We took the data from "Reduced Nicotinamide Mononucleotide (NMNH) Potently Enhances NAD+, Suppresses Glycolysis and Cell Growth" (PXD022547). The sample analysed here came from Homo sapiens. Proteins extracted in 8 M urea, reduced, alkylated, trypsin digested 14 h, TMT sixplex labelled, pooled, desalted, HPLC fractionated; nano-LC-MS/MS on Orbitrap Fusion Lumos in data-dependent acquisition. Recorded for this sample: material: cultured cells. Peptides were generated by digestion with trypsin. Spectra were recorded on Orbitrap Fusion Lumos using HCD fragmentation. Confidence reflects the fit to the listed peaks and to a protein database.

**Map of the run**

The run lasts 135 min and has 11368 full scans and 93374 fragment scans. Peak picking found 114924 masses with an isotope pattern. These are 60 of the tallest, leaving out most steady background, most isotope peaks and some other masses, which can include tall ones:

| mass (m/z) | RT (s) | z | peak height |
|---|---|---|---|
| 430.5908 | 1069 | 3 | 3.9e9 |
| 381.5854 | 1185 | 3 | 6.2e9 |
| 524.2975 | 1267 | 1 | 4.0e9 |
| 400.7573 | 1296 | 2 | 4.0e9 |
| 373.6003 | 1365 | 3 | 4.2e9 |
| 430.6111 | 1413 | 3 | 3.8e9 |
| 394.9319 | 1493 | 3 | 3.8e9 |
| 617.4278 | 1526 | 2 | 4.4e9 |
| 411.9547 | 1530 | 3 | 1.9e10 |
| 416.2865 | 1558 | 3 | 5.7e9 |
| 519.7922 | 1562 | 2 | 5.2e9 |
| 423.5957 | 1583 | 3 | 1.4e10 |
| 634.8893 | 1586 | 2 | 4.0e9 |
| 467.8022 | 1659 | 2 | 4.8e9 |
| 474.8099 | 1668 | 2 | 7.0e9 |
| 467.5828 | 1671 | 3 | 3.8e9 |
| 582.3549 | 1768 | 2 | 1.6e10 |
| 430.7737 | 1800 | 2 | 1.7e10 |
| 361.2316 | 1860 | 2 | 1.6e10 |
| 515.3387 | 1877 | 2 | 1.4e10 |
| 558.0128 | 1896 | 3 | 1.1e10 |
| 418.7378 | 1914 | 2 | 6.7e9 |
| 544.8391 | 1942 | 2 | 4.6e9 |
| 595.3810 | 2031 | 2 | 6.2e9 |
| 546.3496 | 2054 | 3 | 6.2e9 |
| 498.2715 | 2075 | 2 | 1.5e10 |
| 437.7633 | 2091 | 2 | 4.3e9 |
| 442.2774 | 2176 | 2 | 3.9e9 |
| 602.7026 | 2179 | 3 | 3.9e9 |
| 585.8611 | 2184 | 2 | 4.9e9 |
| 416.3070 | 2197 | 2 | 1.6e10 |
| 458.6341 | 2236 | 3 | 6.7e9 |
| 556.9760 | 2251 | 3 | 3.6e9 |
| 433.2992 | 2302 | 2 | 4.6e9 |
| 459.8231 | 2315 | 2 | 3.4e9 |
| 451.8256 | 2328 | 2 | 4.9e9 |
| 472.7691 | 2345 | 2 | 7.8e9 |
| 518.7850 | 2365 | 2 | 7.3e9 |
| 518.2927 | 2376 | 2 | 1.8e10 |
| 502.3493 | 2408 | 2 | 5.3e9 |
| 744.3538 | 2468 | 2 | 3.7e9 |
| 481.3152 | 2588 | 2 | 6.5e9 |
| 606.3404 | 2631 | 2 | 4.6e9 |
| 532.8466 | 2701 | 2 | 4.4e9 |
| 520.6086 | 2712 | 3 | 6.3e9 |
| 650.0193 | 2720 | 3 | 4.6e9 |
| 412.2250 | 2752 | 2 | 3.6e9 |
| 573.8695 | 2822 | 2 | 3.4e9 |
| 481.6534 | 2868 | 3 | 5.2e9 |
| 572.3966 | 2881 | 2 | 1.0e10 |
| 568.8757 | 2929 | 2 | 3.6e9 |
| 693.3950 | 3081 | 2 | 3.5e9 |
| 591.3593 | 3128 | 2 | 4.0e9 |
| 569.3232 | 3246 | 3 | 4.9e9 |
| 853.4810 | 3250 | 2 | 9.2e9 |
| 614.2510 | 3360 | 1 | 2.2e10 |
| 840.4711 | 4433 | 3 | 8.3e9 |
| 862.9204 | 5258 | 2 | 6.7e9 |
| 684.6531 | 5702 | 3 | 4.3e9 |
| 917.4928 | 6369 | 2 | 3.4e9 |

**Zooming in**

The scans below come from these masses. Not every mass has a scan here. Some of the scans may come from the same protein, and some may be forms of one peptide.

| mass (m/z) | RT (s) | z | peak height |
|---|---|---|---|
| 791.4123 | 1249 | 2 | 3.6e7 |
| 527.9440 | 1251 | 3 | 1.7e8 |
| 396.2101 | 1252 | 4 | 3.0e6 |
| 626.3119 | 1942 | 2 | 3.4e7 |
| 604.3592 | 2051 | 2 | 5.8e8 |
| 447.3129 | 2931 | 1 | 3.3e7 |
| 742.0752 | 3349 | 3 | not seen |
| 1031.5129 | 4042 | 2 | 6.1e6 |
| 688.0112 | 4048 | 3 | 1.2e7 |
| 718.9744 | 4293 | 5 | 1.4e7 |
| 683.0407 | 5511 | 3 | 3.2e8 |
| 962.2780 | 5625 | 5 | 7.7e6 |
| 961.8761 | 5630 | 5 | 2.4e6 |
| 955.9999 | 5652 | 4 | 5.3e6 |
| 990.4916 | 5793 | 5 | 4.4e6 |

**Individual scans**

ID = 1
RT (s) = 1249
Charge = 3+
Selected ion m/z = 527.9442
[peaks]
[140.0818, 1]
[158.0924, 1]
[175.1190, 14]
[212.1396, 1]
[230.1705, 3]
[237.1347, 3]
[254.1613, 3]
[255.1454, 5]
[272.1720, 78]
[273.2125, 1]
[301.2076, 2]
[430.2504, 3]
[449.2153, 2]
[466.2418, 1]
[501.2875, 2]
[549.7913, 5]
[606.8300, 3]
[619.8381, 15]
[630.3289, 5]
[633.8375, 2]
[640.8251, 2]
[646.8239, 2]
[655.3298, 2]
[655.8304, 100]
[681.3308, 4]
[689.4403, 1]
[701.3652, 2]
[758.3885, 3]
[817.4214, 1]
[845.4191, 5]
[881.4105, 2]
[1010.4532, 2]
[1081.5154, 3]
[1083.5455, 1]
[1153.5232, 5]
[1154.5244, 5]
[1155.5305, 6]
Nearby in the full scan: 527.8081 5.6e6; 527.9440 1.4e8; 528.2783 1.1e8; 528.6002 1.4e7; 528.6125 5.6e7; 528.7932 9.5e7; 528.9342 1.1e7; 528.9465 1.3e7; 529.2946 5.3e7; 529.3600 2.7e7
Interpreted peaks: 158.0924 [y1-NH3] | 175.1190 [y1] | 230.1705 [intact tag] | 254.1613 [y2-H2O] | 255.1454 [y2-NH3] | 272.1720 [y2] | 273.2125 [a1] | 301.2076 [b1] | 430.2504 [b2] | 466.2418 [y4-H2O] | 501.2875 [b3] | 549.7913 [b9^2] | 630.3289 [b4] | 646.8239 [b11-H2O^2] | 655.8304 [b11^2] | 701.3652 [b5] | 758.3885 [b6] | 817.4214 [a7] | 845.4191 [b7]
Best hit: (tmt)-AEAEAGSPRPDPR
Posterior probability: 99%
From: Epiplakin (EPPK1, P58107)

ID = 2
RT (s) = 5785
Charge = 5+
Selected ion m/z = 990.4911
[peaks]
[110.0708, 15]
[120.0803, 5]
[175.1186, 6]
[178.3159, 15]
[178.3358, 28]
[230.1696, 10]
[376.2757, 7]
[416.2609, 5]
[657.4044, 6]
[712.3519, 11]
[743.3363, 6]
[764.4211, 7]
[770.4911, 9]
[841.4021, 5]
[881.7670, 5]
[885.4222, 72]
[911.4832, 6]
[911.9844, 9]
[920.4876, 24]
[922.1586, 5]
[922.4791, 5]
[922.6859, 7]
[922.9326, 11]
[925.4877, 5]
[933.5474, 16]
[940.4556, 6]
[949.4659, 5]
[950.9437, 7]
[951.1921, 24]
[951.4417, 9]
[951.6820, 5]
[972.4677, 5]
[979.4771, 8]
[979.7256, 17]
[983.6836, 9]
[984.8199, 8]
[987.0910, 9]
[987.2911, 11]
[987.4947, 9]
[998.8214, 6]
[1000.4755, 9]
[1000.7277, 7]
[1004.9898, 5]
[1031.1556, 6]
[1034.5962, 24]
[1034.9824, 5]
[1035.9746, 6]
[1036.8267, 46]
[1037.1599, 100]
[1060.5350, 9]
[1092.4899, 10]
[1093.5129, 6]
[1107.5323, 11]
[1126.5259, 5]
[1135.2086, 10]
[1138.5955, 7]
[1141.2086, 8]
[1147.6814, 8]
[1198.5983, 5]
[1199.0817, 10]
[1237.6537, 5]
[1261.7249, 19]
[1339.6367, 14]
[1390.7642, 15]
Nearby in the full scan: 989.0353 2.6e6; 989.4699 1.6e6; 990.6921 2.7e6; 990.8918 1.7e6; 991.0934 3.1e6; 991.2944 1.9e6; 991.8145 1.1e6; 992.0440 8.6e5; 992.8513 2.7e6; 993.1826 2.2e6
Interpreted peaks: 110.0708 [Imm-H] | 120.0803 [Imm-F] | 175.1186 [y1] | 230.1696 [intact tag] | 416.2609 [y3] | 657.4044 [y5] | 712.3519 [b4] | 764.4211 [y12^2] | 770.4911 [y6] | 841.4021 [b5] | 885.4222 [b13^2] | 911.4832 [y15-H2O^2] | 911.9844 [y15-NH3^2] | 920.4876 [y15^2] | 922.1586 [y21^3] | 933.5474 [y7] | 949.4659 [b21^3] | 1034.5962 [y8] | 1034.9824 [b16^2] | 1036.8267 [b23^3] | 1037.1599 [b23^3 M+1] | 1092.4899 [b17^2] | 1147.6814 [y9] | 1261.7249 [y10] | 1390.7642 [y11]
Best hit: (tmt)-GYFDEEMNRVLADPSDDTK(tmt)GFFDPNTHENLTYLQLLQR via the M+1 peak
Posterior probability: 90%
From: Epiplakin (EPPK1, P58107)

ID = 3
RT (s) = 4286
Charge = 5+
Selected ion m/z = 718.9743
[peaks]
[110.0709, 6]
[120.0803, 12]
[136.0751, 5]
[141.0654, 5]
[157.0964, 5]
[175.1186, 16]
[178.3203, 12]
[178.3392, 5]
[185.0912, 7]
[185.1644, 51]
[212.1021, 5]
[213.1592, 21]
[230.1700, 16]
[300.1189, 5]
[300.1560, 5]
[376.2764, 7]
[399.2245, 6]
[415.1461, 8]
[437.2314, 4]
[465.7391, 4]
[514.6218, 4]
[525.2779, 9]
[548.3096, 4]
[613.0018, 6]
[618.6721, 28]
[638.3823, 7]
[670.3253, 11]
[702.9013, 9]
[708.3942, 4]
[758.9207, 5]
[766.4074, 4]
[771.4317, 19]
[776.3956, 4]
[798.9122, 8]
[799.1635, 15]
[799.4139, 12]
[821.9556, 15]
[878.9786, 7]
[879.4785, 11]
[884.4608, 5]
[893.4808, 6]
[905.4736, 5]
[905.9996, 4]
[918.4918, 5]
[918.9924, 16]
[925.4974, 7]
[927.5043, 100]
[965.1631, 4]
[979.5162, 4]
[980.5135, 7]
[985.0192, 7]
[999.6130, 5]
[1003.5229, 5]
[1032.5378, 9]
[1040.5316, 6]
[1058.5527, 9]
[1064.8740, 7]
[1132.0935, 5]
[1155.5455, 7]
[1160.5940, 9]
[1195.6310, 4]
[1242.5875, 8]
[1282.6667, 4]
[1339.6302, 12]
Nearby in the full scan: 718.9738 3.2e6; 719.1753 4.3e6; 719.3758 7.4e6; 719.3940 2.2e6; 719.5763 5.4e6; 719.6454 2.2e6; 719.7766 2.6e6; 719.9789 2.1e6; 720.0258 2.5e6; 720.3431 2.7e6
Interpreted peaks: 110.0709 [Imm-H] | 120.0803 [Imm-F] | 136.0751 [Imm-Y] | 157.0964 [internal-PS-CO] | 175.1186 [y1] | 185.0912 [internal-PS] | 185.1644 [a2] | 212.1021 [internal-PN] | 213.1592 [b2] | 230.1700 [intact tag] | 300.1189 [internal-DPS] | 300.1560 [internal-LAD] | 399.2245 [b4] | 415.1461 [internal-DPSD] | 514.6218 [y12^3] | 548.3096 [y13^3] | 618.6721 [y15^3] | 638.3823 [y10^2] | 702.9013 [y11^2] | 771.4317 [y12^2] | 821.9556 [y13^2] | 878.9786 [y14^2] | 879.4785 [y14^2 M+1] | 918.4918 [y15-H2O^2] | 918.9924 [y15-NH3^2] | 927.5043 [y15^2] | 985.0192 [y16^2] | 1003.5229 [y23^3] | 1032.5378 [y24^3] | 1058.5527 [y17^2] | 1064.8740 [y25^3] | 1132.0935 [y18^2] | 1160.5940 [y19^2]
Best hit: VLADPSDDTK(tmt)GFFDPNTHENLTYVQLLRR
Posterior probability: 99%
From: Epiplakin (EPPK1, P58107)

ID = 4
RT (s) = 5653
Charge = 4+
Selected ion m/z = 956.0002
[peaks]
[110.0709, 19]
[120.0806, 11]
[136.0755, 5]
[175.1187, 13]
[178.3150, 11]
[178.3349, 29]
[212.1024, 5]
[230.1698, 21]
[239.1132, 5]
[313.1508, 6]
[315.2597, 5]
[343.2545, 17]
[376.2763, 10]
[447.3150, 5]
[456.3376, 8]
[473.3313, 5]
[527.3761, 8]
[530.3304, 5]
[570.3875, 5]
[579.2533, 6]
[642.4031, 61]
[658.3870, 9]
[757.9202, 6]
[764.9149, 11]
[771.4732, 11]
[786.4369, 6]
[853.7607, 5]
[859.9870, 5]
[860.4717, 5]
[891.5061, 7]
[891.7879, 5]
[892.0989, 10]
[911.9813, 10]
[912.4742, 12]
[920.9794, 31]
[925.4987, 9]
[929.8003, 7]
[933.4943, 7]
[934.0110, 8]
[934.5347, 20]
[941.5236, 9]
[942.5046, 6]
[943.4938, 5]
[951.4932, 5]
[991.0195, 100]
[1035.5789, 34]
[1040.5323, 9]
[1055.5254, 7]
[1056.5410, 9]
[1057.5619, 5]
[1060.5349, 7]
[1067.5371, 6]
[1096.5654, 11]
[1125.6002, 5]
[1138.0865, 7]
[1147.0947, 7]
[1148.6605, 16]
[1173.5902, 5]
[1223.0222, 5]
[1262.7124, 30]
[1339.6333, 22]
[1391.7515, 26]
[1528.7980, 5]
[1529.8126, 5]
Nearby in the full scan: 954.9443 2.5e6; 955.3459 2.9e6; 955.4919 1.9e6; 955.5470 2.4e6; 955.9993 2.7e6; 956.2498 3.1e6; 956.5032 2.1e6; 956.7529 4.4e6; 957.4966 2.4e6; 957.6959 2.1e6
Interpreted peaks: 110.0709 [Imm-H] | 120.0806 [Imm-F] | 136.0755 [Imm-Y] | 175.1187 [y1] | 212.1024 [internal-PN] | 230.1698 [intact tag] | 239.1132 [internal-TH] | 313.1508 [internal-PNT] | 315.2597 [a1] | 343.2545 [b1] | 456.3376 [b2] | 527.3761 [b3] | 530.3304 [y4] | 579.2533 [internal-PNTHE] | 642.4031 [b4] | 658.3870 [y5] | 757.9202 [b10^2] | 764.9149 [y12^2] | 771.4732 [y6] | 786.4369 [b11^2] | 853.7607 [b19^3] | 891.7879 [b20^3] | 911.9813 [y15-H2O^2] | 912.4742 [y15-NH3^2] | 920.9794 [y15^2] | 933.4943 [b13^2] | 934.5347 [y7] | 941.5236 [b7] | 951.4932 [precursor-H2O^4] | 991.0195 [b14^2] | 1035.5789 [y8] | 1056.5410 [b8] | 1060.5349 [y25^3] | 1096.5654 [b16^2] | 1138.0865 [b17-H2O^2] | 1147.0947 [b17^2] | 1148.6605 [y9] | 1262.7124 [y10] | 1391.7515 [y11] | 1528.7980 [y12] | 1529.8126 [y12 M+1]
Best hit: (tmt)-ILADPSDDTK(tmt)GFFDPNTHENLTYLQLLER
Posterior probability: 99%
From: Epiplakin (EPPK1, P58107)

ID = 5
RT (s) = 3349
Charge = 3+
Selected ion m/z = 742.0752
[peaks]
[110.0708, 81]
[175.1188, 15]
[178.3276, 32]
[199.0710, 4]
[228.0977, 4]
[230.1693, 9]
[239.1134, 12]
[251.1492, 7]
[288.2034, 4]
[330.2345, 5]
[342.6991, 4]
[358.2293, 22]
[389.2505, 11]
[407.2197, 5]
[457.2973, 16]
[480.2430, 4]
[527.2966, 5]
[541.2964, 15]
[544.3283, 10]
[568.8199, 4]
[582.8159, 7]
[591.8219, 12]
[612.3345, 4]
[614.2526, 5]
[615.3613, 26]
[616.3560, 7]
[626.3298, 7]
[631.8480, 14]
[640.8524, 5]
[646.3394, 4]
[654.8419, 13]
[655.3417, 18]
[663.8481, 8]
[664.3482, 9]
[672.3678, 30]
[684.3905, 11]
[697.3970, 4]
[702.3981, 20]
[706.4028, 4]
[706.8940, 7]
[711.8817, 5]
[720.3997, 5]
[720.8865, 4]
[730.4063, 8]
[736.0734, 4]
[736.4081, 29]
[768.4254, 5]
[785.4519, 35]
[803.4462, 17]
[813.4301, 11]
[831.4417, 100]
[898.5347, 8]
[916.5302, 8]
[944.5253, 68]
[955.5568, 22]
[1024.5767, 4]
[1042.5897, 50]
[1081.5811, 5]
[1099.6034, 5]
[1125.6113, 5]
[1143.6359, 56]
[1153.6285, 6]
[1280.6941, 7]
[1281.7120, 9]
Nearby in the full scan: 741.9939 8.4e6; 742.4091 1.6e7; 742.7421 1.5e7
Interpreted peaks: 110.0708 [Imm-H] | 175.1188 [y1] | 230.1693 [intact tag] | 239.1134 [internal-HT] | 251.1492 [internal-LH] | 288.2034 [y2] | 330.2345 [a1] | 358.2293 [b1] | 389.2505 [y3] | 457.2973 [b2] | 541.2964 [b8^2] | 544.3283 [b3] | 582.8159 [b9-H2O^2] | 591.8219 [b9^2] | 615.3613 [b4] | 626.3298 [b10-H2O^2] | 631.8480 [y12-H2O^2] | 640.8524 [y12^2] | 654.8419 [b11-H2O^2] | 655.3417 [y6-NH3] | 663.8481 [b11^2] | 664.3482 [b11^2 M+1] | 672.3678 [y6] | 684.3905 [b5-H2O] | 697.3970 [y13^2] | 702.3981 [b5] | 711.8817 [b12-NH3^2] | 736.0734 [precursor-H2O^3] | 736.4081 [precursor-NH3^3] | 768.4254 [y7-NH3] | 785.4519 [y7] | 803.4462 [a6] | 813.4301 [b6-H2O] | 831.4417 [b6] | 898.5347 [y8] | 916.5302 [a7] | 944.5253 [b7] | 955.5568 [y9] | 1024.5767 [y10-H2O] | 1042.5897 [y10] | 1081.5811 [b8] | 1143.6359 [y11] | 1280.6941 [y12]
Best hit: (tmt)-QVSASELHTSGILGPETLR
Posterior probability: 99%
From: Epiplakin (EPPK1, P58107)

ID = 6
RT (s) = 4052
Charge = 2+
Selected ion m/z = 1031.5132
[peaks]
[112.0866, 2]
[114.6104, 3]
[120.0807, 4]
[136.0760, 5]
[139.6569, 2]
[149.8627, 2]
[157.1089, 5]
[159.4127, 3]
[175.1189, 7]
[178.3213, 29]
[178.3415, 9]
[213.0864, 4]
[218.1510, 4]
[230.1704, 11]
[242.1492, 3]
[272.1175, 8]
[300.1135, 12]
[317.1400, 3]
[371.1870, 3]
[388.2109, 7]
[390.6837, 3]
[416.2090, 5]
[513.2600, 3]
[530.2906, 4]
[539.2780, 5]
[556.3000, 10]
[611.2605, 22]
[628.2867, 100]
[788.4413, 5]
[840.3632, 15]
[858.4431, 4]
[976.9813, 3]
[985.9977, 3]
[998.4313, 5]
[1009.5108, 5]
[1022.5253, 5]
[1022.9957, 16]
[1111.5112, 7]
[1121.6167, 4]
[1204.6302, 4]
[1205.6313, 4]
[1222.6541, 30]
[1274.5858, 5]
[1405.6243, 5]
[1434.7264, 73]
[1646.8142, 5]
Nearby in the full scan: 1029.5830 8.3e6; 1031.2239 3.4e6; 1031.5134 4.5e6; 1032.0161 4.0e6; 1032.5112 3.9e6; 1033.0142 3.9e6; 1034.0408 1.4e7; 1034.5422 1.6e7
Interpreted peaks: 112.0866 [Imm-R-NH3] | 136.0760 [Imm-Y] | 157.1089 [y1-H2O] | 175.1189 [y1] | 213.0864 [internal-PD] | 242.1492 [internal-LQ] | 300.1135 [b2-NH3] | 317.1400 [b2] | 388.2109 [a3] | 416.2090 [b3] | 513.2600 [b4] | 611.2605 [b5-NH3] | 628.2867 [b5] | 788.4413 [y7] | 840.3632 [b7] | 998.4313 [b9] | 1022.5253 [precursor-H2O^2] | 1022.9957 [precursor-NH3^2] | 1111.5112 [b10] | 1121.6167 [y10] | 1204.6302 [y11-H2O] | 1205.6313 [y11-NH3] | 1222.6541 [y11] | 1274.5858 [b11] | 1405.6243 [b12] | 1434.7264 [y13] | 1646.8142 [y15]
Best hit: RC(cam)VPDPDTGLYMLQLAGR
Posterior probability: 99%
From: Epiplakin (EPPK1, P58107)

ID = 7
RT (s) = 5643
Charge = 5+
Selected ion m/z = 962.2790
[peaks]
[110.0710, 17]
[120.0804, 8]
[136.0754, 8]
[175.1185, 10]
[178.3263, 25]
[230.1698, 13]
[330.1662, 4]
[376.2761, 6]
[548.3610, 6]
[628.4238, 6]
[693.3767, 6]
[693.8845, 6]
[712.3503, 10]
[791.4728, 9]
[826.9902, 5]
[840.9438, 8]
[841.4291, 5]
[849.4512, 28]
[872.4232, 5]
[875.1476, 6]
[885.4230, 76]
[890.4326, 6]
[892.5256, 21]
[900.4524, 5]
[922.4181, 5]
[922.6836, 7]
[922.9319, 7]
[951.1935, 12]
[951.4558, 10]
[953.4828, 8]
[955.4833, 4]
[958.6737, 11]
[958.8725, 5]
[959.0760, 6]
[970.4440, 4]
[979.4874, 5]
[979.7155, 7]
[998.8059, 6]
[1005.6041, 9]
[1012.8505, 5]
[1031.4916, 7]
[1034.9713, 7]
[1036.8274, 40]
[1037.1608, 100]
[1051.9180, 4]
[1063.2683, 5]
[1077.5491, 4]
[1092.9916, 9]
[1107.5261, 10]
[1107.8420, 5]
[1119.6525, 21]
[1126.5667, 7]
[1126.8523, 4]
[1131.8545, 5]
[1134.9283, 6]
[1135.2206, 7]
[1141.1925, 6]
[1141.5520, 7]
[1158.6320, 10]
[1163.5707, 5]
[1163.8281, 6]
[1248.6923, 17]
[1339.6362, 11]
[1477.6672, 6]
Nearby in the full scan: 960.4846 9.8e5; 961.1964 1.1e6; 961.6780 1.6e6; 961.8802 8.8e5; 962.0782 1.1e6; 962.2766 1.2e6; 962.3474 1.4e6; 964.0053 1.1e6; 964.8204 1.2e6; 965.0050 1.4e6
Interpreted peaks: 110.0710 [Imm-H] | 120.0804 [Imm-F] | 136.0754 [Imm-Y] | 175.1185 [y1] | 230.1698 [intact tag] | 628.4238 [y5] | 693.3767 [y11^2] | 693.8845 [y11^2 M+1] | 712.3503 [b4] | 791.4728 [y6] | 840.9438 [y14-NH3^2] | 849.4512 [y14^2] | 885.4230 [b13^2] | 892.5256 [y7] | 900.4524 [b20^3] | 970.4440 [b6] | 1005.6041 [y8] | 1012.8505 [y24^3] | 1034.9713 [b16^2] | 1036.8274 [b23^3] | 1037.1608 [b23^3 M+1] | 1119.6525 [y9] | 1248.6923 [y10]
Best hit: (tmt)-GYFDEEMNRVLADPSDDTK(tmt)GFFDPNTHENLTYVQLLR via the M+2 peak
Posterior probability: 90%
From: Epiplakin (EPPK1, P58107)

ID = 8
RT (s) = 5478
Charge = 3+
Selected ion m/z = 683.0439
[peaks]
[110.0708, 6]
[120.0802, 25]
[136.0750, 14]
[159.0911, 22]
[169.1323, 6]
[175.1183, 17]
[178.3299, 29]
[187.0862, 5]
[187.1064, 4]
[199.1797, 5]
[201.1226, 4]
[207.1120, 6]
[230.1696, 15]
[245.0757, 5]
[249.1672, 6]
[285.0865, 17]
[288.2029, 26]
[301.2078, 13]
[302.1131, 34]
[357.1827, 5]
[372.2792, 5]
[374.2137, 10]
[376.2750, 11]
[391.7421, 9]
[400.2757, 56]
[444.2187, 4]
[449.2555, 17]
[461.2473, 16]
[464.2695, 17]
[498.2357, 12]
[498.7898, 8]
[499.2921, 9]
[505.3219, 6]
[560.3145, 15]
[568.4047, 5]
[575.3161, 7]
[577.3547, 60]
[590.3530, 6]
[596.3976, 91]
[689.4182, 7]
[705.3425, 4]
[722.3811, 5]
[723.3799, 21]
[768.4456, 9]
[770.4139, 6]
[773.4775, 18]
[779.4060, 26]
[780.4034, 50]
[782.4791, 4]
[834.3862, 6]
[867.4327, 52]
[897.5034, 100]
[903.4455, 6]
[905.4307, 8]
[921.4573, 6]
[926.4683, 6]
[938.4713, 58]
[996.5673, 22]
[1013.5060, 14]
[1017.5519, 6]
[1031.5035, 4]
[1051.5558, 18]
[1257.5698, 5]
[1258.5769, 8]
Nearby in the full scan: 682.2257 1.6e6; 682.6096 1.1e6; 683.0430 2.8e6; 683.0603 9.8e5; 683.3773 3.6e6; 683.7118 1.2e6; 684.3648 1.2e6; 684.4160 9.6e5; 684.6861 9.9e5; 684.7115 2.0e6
Interpreted peaks: 136.0750 [Imm-Y] | 159.0911 [Imm-W] | 175.1183 [y1] | 187.1064 [internal-VS] | 230.1696 [intact tag] | 301.2078 [b1] | 302.1131 [internal-WD] | 372.2792 [a2] | 374.2137 [y4] | 400.2757 [b2] | 444.2187 [y5-NH3] | 461.2473 [y5] | 498.2357 [internal-PVWD] | 560.3145 [y6] | 568.4047 [a4] | 596.3976 [b4] | 723.3799 [y7] | 780.4034 [y8] | 782.4791 [b5] | 867.4327 [y9] | 897.5034 [b6] | 938.4713 [y10] | 996.5673 [b7] | 1051.5558 [y11]
Best hit: (tmt)-AVPVWDVLASGYVSGAAR
Posterior probability: 99%
From: Epiplakin (EPPK1, P58107)

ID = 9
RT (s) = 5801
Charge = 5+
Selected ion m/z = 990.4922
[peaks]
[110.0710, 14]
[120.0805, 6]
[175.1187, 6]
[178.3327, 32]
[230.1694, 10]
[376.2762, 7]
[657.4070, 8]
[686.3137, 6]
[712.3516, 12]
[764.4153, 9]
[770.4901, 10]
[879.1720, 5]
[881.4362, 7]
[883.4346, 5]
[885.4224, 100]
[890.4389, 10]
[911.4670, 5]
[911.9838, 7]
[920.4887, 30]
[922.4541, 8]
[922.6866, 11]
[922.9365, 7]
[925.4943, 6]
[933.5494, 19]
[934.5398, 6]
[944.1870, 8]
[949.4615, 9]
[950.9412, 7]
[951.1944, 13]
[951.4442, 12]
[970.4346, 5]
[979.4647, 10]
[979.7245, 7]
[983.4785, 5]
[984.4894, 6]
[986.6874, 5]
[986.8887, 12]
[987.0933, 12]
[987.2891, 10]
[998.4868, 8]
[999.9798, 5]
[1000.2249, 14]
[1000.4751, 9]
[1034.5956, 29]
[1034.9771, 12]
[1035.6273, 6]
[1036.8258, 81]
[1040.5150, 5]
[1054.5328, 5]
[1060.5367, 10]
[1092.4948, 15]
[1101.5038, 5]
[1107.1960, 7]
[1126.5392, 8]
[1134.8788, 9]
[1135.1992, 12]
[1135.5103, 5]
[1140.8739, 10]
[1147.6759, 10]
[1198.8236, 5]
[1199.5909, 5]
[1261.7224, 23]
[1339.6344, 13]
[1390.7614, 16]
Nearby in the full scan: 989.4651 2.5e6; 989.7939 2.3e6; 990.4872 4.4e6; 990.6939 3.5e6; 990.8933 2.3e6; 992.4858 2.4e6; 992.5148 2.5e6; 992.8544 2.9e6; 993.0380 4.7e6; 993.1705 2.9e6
Interpreted peaks: 110.0710 [Imm-H] | 120.0805 [Imm-F] | 175.1187 [y1] | 230.1694 [intact tag] | 657.4070 [y5] | 686.3137 [b9^2] | 712.3516 [b4] | 764.4153 [y12^2] | 770.4901 [y6] | 881.4362 [b19^3] | 885.4224 [b13^2] | 911.9838 [y15-NH3^2] | 920.4887 [y15^2] | 933.5494 [y7] | 949.4615 [b21^3] | 970.4346 [b6] | 986.6874 [precursor-H2O^5] | 986.8887 [precursor-NH3^5] | 987.0933 [precursor-NH3^5 M+1] | 987.2891 [precursor-NH3^5 M+2] | 998.4868 [b22^3] | 1034.5956 [y8] | 1034.9771 [b16^2] | 1036.8258 [b23^3] | 1092.4948 [b17^2] | 1107.1960 [b25^3] | 1140.8739 [b26^3] | 1147.6759 [y9] | 1261.7224 [y10] | 1390.7614 [y11]
Best hit: (tmt)-GYFDEEMNRVLADPSDDTK(tmt)GFFDPNTHENLTYLQLLQR via the M+1 peak
Posterior probability: 99%
From: Epiplakin (EPPK1, P58107)

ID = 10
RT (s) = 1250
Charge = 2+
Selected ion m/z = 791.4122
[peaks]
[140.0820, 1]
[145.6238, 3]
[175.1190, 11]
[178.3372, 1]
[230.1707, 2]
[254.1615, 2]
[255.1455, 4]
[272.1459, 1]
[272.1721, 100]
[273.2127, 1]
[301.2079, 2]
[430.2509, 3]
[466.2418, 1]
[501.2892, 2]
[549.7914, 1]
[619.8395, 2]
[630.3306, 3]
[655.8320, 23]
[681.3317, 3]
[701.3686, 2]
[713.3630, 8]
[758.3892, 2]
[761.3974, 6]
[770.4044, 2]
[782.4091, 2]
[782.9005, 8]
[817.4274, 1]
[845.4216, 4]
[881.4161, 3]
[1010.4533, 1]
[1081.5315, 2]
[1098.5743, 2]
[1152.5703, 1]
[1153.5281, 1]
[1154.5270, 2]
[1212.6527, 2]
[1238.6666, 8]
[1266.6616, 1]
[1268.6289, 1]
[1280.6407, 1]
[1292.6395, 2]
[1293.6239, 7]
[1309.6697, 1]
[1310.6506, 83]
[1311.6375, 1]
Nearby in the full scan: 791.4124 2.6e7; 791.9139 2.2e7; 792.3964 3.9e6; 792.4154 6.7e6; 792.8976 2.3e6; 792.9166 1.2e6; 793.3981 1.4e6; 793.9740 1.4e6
Same neutral mass as scan 1, in a different charge state and at about the same time. The peaks in common include scan 1's b4, b5, b6, b7, b9^2, b11^2, y1 and y2.
Interpreted peaks: 175.1190 [y1] | 230.1707 [intact tag] | 254.1615 [y2-H2O] | 255.1455 [y2-NH3] | 272.1721 [y2] | 273.2127 [a1] | 301.2079 [b1] | 430.2509 [b2] | 466.2418 [y4-H2O] | 501.2892 [b3] | 549.7914 [b9^2] | 630.3306 [b4] | 655.8320 [b11^2] | 701.3686 [b5] | 758.3892 [b6] | 782.4091 [precursor-H2O^2] | 782.9005 [precursor-NH3^2] | 817.4274 [a7] | 845.4216 [b7] | 1081.5315 [y10] | 1098.5743 [b9] | 1152.5703 [y11] | 1292.6395 [b11-H2O] | 1293.6239 [b11-NH3] | 1310.6506 [b11]
Best hit: (tmt)-AEAEAGSPRPDPR
Posterior probability: 99%
From: Epiplakin (EPPK1, P58107)

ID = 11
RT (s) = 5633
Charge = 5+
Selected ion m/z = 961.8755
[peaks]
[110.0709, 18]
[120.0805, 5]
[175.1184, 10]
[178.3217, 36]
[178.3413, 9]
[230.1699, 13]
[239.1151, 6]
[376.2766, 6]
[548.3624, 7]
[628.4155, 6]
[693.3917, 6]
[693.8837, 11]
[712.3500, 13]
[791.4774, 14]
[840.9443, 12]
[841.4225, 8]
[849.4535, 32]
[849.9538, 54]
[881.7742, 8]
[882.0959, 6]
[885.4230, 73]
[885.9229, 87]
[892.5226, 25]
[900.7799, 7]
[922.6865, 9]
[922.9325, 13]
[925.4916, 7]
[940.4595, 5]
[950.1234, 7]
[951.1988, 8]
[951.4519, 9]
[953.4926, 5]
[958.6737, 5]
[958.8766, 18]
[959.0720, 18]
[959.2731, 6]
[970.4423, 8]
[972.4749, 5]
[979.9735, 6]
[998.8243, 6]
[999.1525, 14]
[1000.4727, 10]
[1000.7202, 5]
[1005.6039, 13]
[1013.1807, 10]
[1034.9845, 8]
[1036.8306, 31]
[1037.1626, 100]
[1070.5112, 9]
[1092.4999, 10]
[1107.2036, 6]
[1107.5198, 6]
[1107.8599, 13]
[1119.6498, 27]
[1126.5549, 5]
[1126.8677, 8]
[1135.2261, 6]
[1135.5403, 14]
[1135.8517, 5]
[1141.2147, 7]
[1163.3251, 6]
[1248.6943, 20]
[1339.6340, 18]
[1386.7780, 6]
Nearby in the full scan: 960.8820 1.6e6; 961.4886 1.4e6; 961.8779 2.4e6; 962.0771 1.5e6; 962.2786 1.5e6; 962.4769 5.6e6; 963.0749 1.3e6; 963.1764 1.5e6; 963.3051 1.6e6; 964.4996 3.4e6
Interpreted peaks: 110.0709 [Imm-H] | 120.0805 [Imm-F] | 175.1184 [y1] | 230.1699 [intact tag] | 628.4155 [y5] | 693.3917 [y11^2] | 712.3500 [b4] | 791.4774 [y6] | 840.9443 [y14-NH3^2] | 849.4535 [y14^2] | 849.9538 [y14^2 M+1] | 885.4230 [b13^2] | 885.9229 [b13^2 M+1] | 892.5226 [y7] | 970.4423 [b6] | 1005.6039 [y8] | 1034.9845 [b16^2] | 1036.8306 [b23^3] | 1037.1626 [b23^3 M+1] | 1092.4999 [b17^2] | 1107.2036 [b25^3] | 1119.6498 [y9] | 1248.6943 [y10]
Best hit: (tmt)-GYFDEEMNRVLADPSDDTK(tmt)GFFDPNTHENLTYVQLLR
Posterior probability: 90%
From: Epiplakin (EPPK1, P58107)

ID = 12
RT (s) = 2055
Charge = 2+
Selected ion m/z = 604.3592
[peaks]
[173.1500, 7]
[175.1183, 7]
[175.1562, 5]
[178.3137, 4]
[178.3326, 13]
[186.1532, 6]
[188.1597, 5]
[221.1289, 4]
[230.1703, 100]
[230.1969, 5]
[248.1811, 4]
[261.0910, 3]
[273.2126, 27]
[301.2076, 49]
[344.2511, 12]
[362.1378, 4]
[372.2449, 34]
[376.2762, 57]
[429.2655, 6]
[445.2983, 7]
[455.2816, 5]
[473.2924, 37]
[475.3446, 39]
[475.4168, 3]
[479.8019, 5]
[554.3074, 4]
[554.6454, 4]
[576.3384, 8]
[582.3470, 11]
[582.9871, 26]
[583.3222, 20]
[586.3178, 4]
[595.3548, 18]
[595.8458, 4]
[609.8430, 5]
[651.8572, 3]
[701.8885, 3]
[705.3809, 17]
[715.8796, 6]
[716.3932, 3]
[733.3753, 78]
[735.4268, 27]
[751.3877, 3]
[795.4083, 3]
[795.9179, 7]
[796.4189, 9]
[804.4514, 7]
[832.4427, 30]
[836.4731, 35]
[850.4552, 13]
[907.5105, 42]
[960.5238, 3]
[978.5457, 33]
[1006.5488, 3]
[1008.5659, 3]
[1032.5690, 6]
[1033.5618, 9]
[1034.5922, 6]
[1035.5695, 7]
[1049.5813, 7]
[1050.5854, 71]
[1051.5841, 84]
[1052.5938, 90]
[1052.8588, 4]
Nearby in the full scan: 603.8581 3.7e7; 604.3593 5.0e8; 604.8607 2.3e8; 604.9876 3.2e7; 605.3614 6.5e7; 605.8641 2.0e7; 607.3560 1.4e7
Interpreted peaks: 230.1703 [intact tag] | 261.0910 [internal-ME] | 273.2126 [a1] | 301.2076 [b1] | 344.2511 [a2] | 362.1378 [internal-TME] | 372.2449 [b2] | 376.2762 [y1] | 445.2983 [a3] | 455.2816 [b3-H2O] | 473.2924 [b3] | 475.3446 [y2] | 586.3178 [b4-H2O] | 595.3548 [precursor-H2O^2] | 595.8458 [precursor-NH3^2] | 705.3809 [a5] | 733.3753 [b5] | 735.4268 [y4] | 804.4514 [a6] | 832.4427 [b6] | 836.4731 [y5] | 907.5105 [y6]
Best hit: (tmt)-AATMEVK(tmt)
Posterior probability: 98%
From: Epiplakin (EPPK1, P58107)

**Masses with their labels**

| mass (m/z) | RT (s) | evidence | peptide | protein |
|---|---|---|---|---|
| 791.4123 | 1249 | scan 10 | (tmt)-AEAEAGSPRPDPR | EPPK1 |
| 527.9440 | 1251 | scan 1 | (tmt)-AEAEAGSPRPDPR | EPPK1 |
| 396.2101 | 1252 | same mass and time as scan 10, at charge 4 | (tmt)-AEAEAGSPRPDPR | EPPK1 |
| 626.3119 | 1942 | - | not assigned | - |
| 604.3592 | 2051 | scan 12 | (tmt)-AATMEVK(tmt) | EPPK1 |
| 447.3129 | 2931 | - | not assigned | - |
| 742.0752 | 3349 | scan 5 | (tmt)-QVSASELHTSGILGPETLR | EPPK1 |
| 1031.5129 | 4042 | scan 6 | RC(cam)VPDPDTGLYMLQLAGR | EPPK1 |
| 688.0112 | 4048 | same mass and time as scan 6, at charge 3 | RC(cam)VPDPDTGLYMLQLAGR | EPPK1 |
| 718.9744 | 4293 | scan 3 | VLADPSDDTK(tmt)GFFDPNTHENLTYVQLLRR | EPPK1 |
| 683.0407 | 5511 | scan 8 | (tmt)-AVPVWDVLASGYVSGAAR | EPPK1 |
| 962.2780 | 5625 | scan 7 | (tmt)-GYFDEEMNRVLADPSDDTK(tmt)GFFDPNTHENLTYVQLLR via the M+2 peak | EPPK1 |
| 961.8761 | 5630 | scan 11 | (tmt)-GYFDEEMNRVLADPSDDTK(tmt)GFFDPNTHENLTYVQLLR | EPPK1 |
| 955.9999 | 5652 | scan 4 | (tmt)-ILADPSDDTK(tmt)GFFDPNTHENLTYLQLLER | EPPK1 |
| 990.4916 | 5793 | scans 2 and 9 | (tmt)-GYFDEEMNRVLADPSDDTK(tmt)GFFDPNTHENLTYLQLLQR via the M+1 peak | EPPK1 |

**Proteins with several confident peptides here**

- Scans 1, 2, 3, 4, 5, 6, 7, 8, 9, 10, 11 and 12: 9 peptides of Epiplakin (EPPK1, P58107). These scans cover residues 1717-1745, 2366-2420, 2502-2514, 2519-2525, 2716-2734, 4670-4687 and 5034-5071 of its 5088 residues.